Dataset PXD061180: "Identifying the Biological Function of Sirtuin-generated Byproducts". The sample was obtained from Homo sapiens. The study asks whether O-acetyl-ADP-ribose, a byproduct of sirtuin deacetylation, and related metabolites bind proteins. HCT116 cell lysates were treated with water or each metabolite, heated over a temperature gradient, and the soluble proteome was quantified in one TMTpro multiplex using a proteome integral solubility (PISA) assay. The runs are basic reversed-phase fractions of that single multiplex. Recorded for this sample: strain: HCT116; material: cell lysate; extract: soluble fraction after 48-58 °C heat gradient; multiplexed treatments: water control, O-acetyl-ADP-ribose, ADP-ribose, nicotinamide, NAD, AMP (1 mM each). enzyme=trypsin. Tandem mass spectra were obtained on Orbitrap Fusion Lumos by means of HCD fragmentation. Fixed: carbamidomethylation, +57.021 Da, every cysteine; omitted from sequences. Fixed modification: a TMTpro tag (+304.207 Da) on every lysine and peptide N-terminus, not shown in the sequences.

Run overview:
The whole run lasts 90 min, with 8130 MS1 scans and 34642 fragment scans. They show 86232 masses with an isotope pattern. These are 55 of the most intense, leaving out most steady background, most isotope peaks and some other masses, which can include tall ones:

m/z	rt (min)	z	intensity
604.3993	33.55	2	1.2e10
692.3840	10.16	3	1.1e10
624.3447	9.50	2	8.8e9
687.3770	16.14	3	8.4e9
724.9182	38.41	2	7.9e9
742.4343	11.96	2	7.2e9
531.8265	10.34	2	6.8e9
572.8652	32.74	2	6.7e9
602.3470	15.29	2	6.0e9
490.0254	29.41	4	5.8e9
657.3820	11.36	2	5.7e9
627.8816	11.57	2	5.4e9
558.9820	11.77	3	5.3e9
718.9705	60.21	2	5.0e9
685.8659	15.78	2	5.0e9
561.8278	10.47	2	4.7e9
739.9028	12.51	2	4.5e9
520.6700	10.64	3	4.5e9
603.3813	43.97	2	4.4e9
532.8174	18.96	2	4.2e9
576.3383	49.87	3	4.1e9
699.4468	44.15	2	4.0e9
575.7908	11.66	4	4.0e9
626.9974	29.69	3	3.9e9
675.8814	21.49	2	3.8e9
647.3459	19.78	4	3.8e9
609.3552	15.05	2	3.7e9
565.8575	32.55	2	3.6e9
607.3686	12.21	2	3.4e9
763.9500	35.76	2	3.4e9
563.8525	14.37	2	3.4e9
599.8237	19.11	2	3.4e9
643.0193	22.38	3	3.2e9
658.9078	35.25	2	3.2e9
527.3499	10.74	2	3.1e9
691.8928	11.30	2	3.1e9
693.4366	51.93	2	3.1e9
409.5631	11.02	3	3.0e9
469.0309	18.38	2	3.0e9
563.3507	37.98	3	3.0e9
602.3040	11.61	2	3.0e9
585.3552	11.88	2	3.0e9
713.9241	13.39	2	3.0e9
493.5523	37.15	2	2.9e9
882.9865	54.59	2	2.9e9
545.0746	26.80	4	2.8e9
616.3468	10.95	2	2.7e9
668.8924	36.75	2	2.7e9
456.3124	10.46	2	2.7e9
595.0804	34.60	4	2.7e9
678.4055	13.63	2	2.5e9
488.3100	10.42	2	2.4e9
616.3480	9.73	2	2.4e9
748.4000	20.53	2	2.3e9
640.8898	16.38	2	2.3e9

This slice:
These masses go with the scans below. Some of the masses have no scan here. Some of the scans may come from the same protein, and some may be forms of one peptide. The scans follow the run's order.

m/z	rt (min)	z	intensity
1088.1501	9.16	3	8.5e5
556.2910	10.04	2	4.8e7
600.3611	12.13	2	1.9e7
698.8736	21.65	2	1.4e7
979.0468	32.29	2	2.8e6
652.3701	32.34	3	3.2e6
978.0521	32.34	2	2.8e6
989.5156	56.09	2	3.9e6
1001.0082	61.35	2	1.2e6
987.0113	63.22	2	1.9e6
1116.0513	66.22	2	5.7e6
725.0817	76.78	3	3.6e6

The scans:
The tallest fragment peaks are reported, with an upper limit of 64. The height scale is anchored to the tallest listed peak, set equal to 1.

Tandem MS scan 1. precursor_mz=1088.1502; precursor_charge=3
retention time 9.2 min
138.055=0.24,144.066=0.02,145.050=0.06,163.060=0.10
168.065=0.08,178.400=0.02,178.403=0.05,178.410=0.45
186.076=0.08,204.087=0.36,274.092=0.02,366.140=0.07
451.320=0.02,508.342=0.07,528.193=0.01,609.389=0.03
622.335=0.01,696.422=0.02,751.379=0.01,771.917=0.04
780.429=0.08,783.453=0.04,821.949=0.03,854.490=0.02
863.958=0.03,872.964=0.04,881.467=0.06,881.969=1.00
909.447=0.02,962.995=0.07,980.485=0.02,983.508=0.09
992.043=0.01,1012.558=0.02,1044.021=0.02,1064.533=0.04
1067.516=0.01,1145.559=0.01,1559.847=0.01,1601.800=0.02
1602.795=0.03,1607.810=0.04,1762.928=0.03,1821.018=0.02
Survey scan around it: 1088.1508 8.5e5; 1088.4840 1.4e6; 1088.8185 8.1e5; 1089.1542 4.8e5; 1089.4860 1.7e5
Top candidate: N[Glycan:HexNAc2Hex8]ESAASSTGK - 90%
Assigned peaks:
m/z 451.320: y1 +K
m/z 508.342: y2 +G
m/z 609.389: y3 +T
m/z 696.422: y4 +S
m/z 783.453: y5 +S
m/z 854.490: y6 +A
m/z 1012.558: y8 +SA
m/z 138.055: HexNAc fragment oxonium
m/z 144.066: HexNAc fragment oxonium
m/z 168.065: HexNAc-2H2O oxonium
m/z 186.076: HexNAc-H2O oxonium
m/z 204.087: HexNAc oxonium
m/z 366.140: HexHexNAc oxonium
m/z 528.193: Hex2HexNAc oxonium
m/z 780.429: Y0^2
m/z 881.969: Y1^2
m/z 983.508: Y2^2
m/z 1064.533: Y3^2
m/z 1145.559: Y4^2
m/z 1559.847: Y0
m/z 1762.928: Y1

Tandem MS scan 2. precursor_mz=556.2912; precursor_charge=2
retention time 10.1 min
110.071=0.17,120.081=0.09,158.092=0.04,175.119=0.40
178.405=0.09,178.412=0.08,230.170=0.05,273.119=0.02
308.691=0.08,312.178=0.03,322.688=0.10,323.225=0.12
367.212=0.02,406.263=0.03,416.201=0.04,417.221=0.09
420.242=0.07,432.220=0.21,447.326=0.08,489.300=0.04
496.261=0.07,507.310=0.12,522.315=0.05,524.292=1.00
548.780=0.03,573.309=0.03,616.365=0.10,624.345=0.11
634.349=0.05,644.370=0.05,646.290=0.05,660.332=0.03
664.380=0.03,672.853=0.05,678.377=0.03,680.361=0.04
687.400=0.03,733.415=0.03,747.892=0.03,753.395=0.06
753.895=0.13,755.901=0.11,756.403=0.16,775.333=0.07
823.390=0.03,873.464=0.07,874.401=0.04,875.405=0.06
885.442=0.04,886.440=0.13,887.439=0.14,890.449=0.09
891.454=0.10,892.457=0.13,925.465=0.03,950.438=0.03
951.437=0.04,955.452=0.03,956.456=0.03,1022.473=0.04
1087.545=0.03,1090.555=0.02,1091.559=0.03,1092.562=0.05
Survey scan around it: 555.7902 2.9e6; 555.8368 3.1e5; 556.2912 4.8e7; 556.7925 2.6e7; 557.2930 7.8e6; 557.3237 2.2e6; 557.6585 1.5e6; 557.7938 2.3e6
Top candidate: M[Oxidation]IDAADR - 40%
Assigned peaks:
m/z 175.119: y1 +R
m/z 432.220: y4 +AAD
m/z 660.332: y6 +ID
m/z 680.361: b3 +M[Oxidation]ID
m/z 158.092: y1-17
m/z 273.119: y2-17
m/z 616.365: b3-64
m/z 687.400: b4-64
m/z 873.464: b6-64
m/z 524.292: precursor-64^2

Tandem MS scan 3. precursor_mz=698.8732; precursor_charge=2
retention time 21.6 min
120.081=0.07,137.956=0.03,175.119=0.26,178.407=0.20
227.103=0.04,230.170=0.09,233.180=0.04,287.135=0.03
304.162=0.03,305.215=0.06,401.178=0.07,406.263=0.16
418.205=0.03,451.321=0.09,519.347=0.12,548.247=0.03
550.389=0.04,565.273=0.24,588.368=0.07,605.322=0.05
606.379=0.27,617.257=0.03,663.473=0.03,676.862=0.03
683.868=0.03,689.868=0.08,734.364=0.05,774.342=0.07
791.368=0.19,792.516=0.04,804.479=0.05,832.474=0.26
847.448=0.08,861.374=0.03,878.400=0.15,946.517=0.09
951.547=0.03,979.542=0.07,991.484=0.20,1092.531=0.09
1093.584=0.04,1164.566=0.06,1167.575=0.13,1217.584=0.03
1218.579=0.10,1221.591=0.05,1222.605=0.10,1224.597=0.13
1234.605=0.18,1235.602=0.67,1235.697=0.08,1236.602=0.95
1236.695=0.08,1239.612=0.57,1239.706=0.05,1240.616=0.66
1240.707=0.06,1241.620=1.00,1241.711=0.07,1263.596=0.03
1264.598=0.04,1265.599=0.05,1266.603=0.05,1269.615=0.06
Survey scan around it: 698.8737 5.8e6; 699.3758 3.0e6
Top candidate: TLSPEFNER - 99%
Assigned peaks:
m/z 175.119: y1 +R
m/z 304.162: y2 +E
m/z 418.205: y3 +N
m/z 565.273: y4 +F
m/z 791.368: y6 +PE
m/z 878.400: y7 +S
m/z 991.484: y8 +L
m/z 406.263: b1 +T
m/z 519.347: b2 +L
m/z 606.379: b3 +S
m/z 832.474: b5 +PE
m/z 979.542: b6 +F
m/z 1093.584: b7 +N
m/z 287.135: y2-17
m/z 401.178: y3-17
m/z 548.247: y4-17
m/z 774.342: y6-17
m/z 861.374: y7-17
m/z 588.368: b3-18
m/z 804.479: a5
m/z 951.547: a6
m/z 689.868: precursor-18^2
m/z 617.257: internal PEFNE
m/z 120.081: F immonium
m/z 305.215: cleaved tag
Further peaks fit a co-eluting peptide: NADELVK, charge 2, m/z 698.92; its peaks: y1 451.321, y2 550.389, b3 605.322, y3 663.473, b4 734.364, y4 792.516, b5 847.448, b6 946.517

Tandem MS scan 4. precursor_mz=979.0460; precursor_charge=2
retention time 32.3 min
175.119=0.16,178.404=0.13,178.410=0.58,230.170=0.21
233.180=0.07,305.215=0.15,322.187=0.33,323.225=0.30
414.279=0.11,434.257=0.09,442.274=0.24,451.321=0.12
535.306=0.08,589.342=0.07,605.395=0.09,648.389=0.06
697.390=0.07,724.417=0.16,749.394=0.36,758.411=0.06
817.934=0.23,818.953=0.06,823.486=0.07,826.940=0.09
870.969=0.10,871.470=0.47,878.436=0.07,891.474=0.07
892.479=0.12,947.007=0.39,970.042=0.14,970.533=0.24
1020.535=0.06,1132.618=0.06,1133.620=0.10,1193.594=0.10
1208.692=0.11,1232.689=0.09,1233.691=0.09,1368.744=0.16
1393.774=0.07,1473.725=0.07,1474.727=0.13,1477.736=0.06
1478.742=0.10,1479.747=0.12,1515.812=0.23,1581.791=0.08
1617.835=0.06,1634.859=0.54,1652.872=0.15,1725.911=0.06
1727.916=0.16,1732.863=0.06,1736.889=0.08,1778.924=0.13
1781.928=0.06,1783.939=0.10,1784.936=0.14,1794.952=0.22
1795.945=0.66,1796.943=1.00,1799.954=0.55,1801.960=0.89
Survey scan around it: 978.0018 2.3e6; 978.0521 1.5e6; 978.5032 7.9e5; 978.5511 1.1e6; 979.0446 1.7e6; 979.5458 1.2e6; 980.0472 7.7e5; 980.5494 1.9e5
Top candidate: ETIQDQ[Deamidated]LVGSEK at M+1 - 70%
Assigned peaks:
m/z 451.321: y1 +K
m/z 724.417: y4 +GSE
m/z 823.486: y5 +V
m/z 434.257: b1 +E
m/z 535.306: b2 +T
m/z 648.389: b3 +I
m/z 891.474: b5 +QD
m/z 970.042: precursor-17^2
m/z 305.215: cleaved tag
m/z 892.479: b5+i

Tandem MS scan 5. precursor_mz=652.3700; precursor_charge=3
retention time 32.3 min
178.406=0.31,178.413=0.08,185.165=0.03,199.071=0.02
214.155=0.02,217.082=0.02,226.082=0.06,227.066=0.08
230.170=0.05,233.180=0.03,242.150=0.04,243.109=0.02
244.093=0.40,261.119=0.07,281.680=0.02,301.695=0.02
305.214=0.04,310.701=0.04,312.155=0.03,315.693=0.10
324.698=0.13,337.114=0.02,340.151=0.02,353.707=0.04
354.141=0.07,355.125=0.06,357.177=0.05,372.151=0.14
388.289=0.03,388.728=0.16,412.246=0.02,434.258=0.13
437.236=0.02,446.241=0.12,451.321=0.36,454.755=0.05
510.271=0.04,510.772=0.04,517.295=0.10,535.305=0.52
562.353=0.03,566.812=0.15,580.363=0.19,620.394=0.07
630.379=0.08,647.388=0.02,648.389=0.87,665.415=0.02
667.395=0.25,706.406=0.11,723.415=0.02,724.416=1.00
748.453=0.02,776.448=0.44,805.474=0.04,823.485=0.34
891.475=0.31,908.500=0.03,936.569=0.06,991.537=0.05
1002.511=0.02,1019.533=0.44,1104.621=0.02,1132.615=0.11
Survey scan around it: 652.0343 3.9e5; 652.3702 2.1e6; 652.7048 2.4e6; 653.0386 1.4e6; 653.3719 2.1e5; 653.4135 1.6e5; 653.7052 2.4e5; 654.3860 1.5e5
Top candidate: ETIQDQLVGSEK - 99%
Assigned peaks:
m/z 451.321: y1 +K
m/z 580.363: y2 +E
m/z 667.395: y3 +S
m/z 724.416: y4 +G
m/z 823.485: y5 +V
m/z 412.246: y5^2
m/z 936.569: y6 +L
m/z 434.258: b1 +E
m/z 535.305: b2 +T
m/z 648.389: b3 +I
m/z 776.448: b4 +Q
m/z 891.475: b5 +D
m/z 1019.533: b6 +Q
m/z 1132.615: b7 +L
m/z 562.353: y2-18
m/z 281.680: y2-18^2
m/z 706.406: y4-18
m/z 353.707: y4-18^2
m/z 805.474: y5-18
m/z 517.295: b2-18
m/z 630.379: b3-18
m/z 1002.511: b6-17
m/z 620.394: a3
m/z 748.453: a4
m/z 991.537: a6
m/z 1104.621: a7
m/z 199.071: internal SE-18
m/z 214.155: internal IQ-28
m/z 217.082: internal SE
m/z 242.150: internal IQ
m/z 244.093: internal QD
m/z 357.177: internal IQD
m/z 372.151: internal QDQ
m/z 305.214: cleaved tag

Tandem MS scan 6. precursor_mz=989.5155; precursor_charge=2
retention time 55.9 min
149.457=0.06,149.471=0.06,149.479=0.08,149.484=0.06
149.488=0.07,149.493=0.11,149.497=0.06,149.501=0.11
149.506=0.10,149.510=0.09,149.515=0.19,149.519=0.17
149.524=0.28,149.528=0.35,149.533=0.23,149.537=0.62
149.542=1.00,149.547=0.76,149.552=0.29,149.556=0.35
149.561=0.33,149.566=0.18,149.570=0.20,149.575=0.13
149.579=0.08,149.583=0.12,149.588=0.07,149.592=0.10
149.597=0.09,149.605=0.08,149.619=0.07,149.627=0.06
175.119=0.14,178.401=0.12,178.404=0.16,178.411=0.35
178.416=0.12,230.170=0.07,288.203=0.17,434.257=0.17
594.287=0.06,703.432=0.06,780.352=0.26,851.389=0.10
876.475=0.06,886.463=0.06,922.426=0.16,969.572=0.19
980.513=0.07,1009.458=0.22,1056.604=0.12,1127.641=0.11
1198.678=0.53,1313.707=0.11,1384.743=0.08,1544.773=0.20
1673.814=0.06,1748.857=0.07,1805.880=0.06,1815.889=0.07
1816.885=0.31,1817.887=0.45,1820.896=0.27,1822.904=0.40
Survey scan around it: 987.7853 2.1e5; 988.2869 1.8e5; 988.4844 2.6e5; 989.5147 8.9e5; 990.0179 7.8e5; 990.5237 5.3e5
Top candidate: ECADAASPALSLAELR - 99%
Assigned peaks:
m/z 175.119: y1 +R
m/z 288.203: y2 +L
m/z 969.572: y9
m/z 1056.604: y10 +S
m/z 1127.641: y11 +A
m/z 1198.678: y12 +A
m/z 1313.707: y13 +D
m/z 1384.743: y14 +A
m/z 1544.773: y15 +C
m/z 434.257: b1 +E
m/z 594.287: b2 +C
m/z 780.352: b4 +AD
m/z 851.389: b5 +A
m/z 922.426: b6 +A
m/z 1009.458: b7 +S
m/z 980.513: precursor-18^2

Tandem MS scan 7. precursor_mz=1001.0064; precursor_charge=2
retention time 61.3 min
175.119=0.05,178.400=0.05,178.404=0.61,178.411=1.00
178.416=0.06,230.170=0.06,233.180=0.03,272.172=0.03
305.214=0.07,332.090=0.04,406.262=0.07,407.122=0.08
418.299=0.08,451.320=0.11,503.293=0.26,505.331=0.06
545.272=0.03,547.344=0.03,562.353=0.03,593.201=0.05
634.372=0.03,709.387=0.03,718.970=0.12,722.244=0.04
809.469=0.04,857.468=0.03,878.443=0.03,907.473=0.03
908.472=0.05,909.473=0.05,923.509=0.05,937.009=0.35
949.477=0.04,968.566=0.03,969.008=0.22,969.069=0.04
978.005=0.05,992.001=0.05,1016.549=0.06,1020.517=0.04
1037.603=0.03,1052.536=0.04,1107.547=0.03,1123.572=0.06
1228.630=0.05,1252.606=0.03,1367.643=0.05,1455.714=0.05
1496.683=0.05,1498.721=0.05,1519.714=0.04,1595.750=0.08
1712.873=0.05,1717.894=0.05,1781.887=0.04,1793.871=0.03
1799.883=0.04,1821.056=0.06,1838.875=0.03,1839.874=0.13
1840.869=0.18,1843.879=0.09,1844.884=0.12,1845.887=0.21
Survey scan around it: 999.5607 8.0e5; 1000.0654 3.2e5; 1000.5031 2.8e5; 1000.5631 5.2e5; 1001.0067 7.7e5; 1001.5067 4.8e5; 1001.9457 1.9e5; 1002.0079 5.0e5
Top candidate: TVES[Formyl]EAASYLDQISR - 90%
Assigned peaks:
m/z 175.119: y1 +R
m/z 503.293: y4 +QIS
m/z 1052.536: y9
m/z 1123.572: y10 +A
m/z 1252.606: y11 +E
m/z 1367.643: y12 +S[Formyl]
m/z 1496.683: y13 +E
m/z 1595.750: y14 +V
m/z 406.262: b1 +T
m/z 505.331: b2 +V
m/z 634.372: b3 +E
m/z 878.443: b5 +S[Formyl]E
m/z 949.477: b6 +A
m/z 1020.517: b7 +A
m/z 1107.547: b8 +S
m/z 1498.721: b11 +YLD
m/z 992.001: precursor-18^2
m/z 305.214: cleaved tag

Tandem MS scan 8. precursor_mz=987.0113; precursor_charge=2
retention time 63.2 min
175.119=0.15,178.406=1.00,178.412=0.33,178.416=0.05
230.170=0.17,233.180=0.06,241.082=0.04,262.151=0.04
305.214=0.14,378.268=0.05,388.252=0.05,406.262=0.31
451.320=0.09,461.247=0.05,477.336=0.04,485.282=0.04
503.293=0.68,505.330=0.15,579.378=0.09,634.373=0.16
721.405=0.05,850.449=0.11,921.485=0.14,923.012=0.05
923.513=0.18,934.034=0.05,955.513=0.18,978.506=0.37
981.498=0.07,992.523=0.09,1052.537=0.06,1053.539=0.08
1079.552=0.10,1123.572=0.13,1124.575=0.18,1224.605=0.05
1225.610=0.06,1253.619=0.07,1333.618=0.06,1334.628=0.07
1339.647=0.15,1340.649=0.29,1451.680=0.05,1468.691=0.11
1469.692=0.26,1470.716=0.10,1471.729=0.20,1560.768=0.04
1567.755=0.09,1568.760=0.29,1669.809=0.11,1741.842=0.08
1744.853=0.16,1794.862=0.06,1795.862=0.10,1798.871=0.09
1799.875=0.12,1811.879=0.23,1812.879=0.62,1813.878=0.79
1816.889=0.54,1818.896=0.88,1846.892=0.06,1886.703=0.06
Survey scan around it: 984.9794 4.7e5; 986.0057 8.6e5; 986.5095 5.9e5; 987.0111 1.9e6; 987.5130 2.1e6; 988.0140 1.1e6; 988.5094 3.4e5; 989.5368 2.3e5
Compared with scan 7, the neutral mass is about 27.99 Da lighter. Recurring here: that scan's b1, b2, b3, y1, y4, y9 and y10. Moved by the same mass: that scan's b5 to 850.449, b6 to 921.485, b7 to 992.523, b8 to 1079.552, b11 to 1470.716.
Top candidate: TVESEAASYLDQISR - 99%
Assigned peaks:
m/z 175.119: y1 +R
m/z 262.151: y2 +S
m/z 503.293: y4 +QI
m/z 981.498: y8
m/z 1052.537: y9 +A
m/z 1123.572: y10 +A
m/z 1339.647: y12 +SE
m/z 1468.691: y13 +E
m/z 1567.755: y14 +V
m/z 406.262: b1 +T
m/z 505.330: b2 +V
m/z 634.373: b3 +E
m/z 721.405: b4 +S
m/z 850.449: b5 +E
m/z 921.485: b6 +A
m/z 992.523: b7 +A
m/z 1079.552: b8 +S
m/z 1470.716: b11 +YLD
m/z 485.282: y4-18
m/z 1224.605: b9-18
m/z 378.268: a1
m/z 477.336: a2
m/z 978.506: precursor-17^2
m/z 305.214: cleaved tag
m/z 1053.539: y9+i
m/z 1225.610: b9-18+i

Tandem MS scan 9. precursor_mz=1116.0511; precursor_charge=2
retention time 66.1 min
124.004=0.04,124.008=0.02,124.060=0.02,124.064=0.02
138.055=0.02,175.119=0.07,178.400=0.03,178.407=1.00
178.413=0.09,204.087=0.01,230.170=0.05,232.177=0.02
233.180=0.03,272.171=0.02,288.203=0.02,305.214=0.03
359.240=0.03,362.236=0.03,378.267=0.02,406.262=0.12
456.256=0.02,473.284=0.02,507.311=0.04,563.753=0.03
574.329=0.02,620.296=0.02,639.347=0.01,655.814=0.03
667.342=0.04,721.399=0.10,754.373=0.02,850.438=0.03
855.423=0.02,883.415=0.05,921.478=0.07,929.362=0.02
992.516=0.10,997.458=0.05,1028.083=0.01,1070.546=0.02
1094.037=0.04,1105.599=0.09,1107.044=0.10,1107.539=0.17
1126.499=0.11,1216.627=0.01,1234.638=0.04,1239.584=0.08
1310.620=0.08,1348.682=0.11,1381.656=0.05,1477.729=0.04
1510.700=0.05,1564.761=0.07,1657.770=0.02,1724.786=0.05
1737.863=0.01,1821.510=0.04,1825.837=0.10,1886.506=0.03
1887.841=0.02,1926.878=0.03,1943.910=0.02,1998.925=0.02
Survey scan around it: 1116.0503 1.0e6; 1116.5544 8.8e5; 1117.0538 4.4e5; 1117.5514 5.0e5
Top candidate: TTCSENELAAEFTNAIR - 99%
Assigned peaks:
m/z 175.119: y1 +R
m/z 288.203: y2 +I
m/z 359.240: y3 +A
m/z 473.284: y4 +N
m/z 574.329: y5 +T
m/z 721.399: y6 +F
m/z 850.438: y7 +E
m/z 921.478: y8 +A
m/z 992.516: y9 +A
m/z 1105.599: y10 +L
m/z 1234.638: y11 +E
m/z 1348.682: y12 +N
m/z 1477.729: y13 +E
m/z 1564.761: y14 +S
m/z 1724.786: y15 +C
m/z 1825.837: y16 +T
m/z 406.262: b1 +T
m/z 507.311: b2 +T
m/z 667.342: b3 +C
m/z 754.373: b4 +S
m/z 883.415: b5 +E
m/z 997.458: b6 +N
m/z 1126.499: b7 +E
m/z 1239.584: b8 +L
m/z 1310.620: b9 +A
m/z 1381.656: b10 +A
m/z 1510.700: b11 +E
m/z 1657.770: b12 +F
m/z 1943.910: b15 +TNA
m/z 456.256: y4-17
m/z 1216.627: y11-18
m/z 1926.878: b15-17
m/z 378.267: a1
m/z 639.347: a3
m/z 855.423: a5
m/z 1107.044: precursor-18^2
m/z 1107.539: precursor-17^2
m/z 305.214: cleaved tag

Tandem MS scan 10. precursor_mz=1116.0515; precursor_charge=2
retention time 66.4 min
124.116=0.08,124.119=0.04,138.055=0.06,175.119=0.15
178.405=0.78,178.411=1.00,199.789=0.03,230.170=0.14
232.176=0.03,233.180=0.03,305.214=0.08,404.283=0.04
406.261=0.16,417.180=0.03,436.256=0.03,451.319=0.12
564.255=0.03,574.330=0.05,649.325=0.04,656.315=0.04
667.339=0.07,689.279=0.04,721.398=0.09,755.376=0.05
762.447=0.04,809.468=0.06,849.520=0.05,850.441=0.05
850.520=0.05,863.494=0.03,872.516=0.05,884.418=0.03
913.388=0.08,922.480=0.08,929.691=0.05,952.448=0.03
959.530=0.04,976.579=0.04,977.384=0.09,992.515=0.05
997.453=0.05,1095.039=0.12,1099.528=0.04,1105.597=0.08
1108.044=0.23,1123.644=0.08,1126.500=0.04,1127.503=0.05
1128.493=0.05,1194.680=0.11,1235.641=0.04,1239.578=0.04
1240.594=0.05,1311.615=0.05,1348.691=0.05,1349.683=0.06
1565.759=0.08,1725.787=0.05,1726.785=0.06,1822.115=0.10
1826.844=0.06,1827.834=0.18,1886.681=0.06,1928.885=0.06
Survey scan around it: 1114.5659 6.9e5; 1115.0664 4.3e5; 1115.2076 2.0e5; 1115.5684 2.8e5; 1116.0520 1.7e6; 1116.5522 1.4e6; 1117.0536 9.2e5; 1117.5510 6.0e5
Same precursor as scan 9 and at about the same time. The peaks in common include that scan's b8, y1, y5, y6, y7, y9, y10 and y12.
Top candidate: TTCSENELAAEFTNAIR - 99%
Assigned peaks:
m/z 175.119: y1 +R
m/z 574.330: y5
m/z 721.398: y6 +F
m/z 850.441: y7 +E
m/z 992.515: y9 +AA
m/z 1105.597: y10 +L
m/z 1348.691: y12 +NE
m/z 406.261: b1 +T
m/z 667.339: b3 +TC
m/z 997.453: b6 +SEN
m/z 1126.500: b7 +E
m/z 1239.578: b8 +L
m/z 649.325: b3-18
m/z 305.214: cleaved tag
m/z 1127.503: b7+i
m/z 1349.683: y12+i

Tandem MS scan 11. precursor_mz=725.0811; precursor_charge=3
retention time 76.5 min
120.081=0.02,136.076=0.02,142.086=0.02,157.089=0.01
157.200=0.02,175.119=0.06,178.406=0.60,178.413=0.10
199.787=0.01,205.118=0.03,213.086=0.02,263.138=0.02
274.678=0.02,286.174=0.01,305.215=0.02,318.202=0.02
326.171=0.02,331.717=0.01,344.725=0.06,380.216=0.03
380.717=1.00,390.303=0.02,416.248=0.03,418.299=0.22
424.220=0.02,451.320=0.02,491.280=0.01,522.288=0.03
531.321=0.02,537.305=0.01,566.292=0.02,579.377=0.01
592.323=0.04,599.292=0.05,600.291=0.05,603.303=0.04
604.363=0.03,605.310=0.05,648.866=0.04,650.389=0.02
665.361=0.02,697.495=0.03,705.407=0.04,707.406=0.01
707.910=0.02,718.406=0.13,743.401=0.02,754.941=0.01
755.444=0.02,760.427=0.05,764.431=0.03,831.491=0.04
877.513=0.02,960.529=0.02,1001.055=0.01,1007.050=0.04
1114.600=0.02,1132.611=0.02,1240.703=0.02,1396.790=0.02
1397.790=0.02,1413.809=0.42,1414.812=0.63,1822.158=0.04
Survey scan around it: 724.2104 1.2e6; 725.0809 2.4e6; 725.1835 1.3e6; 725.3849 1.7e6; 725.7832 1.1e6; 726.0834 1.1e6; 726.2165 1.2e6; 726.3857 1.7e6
Top candidate: SRPDPPSAAILVVYLDR - 99%
Assigned peaks:
m/z 175.119: y1 +R
m/z 566.292: y4 +YLD
m/z 665.361: y5 +V
m/z 764.431: y6 +V
m/z 877.513: y7 +L
m/z 531.321: y9^2 +AI
m/z 1413.809: y13
m/z 707.406: y13^2
m/z 274.678: b2^2 +SR
m/z 760.427: b4 +PD
m/z 380.717: b4^2
m/z 592.323: b9^2
m/z 648.866: b10^2 +I
m/z 705.407: b11^2 +L
m/z 754.941: b12^2 +V
m/z 1396.790: y13-17
m/z 743.401: b4-17
m/z 213.086: internal PD
m/z 263.138: internal VY
m/z 424.220: internal PPSAA
m/z 537.305: internal PPSAAI
m/z 136.076: Y immonium
m/z 305.215: cleaved tag
m/z 755.444: b12^2+i
m/z 1397.790: y13-17+i
m/z 1414.812: y13+i

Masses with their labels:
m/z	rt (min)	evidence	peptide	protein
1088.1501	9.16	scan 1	N[Glycan:HexNAc2Hex8]ESAASSTGK	TNFRSF10D
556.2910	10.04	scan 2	M[Oxidation]IDAADR (only a guess)	ARL8B, if the peptide is right
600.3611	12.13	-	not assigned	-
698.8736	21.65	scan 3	TLSPEFNER	ESYT1
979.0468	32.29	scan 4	ETIQDQ[Deamidated]LVGSEK at M+1 (uncertain)	TNFRSF10D, if the peptide is right
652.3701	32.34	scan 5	ETIQDQLVGSEK	TNFRSF10D
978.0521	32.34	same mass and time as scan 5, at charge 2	ETIQDQLVGSEK	TNFRSF10D
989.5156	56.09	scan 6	ECADAASPALSLAELR	MCC
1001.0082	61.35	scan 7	TVES[Formyl]EAASYLDQISR	PSME3
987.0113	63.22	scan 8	TVESEAASYLDQISR	PSME3
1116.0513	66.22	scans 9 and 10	TTCSENELAAEFTNAIR	MCC
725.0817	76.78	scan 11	SRPDPPSAAILVVYLDR	ESYT1

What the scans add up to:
- Scans 1 and 5: 2 peptides of Tumor necrosis factor receptor superfamily member 10D (TNFRSF10D, Q9UBN6). These scans cover residues 182-191 and 360-371 of its 386 residues. Scan 4 may belong here too.
- Scans 3 and 11: 2 peptides of Extended synaptotagmin-1 (ESYT1, Q9BSJ8). These scans cover residues 470-486 and 1032-1040 of its 1104 residues.
- Scans 6, 9 and 10: 2 peptides of Colorectal mutant cancer protein (MCC, P23508). These scans cover residues 696-728 of its 829 residues.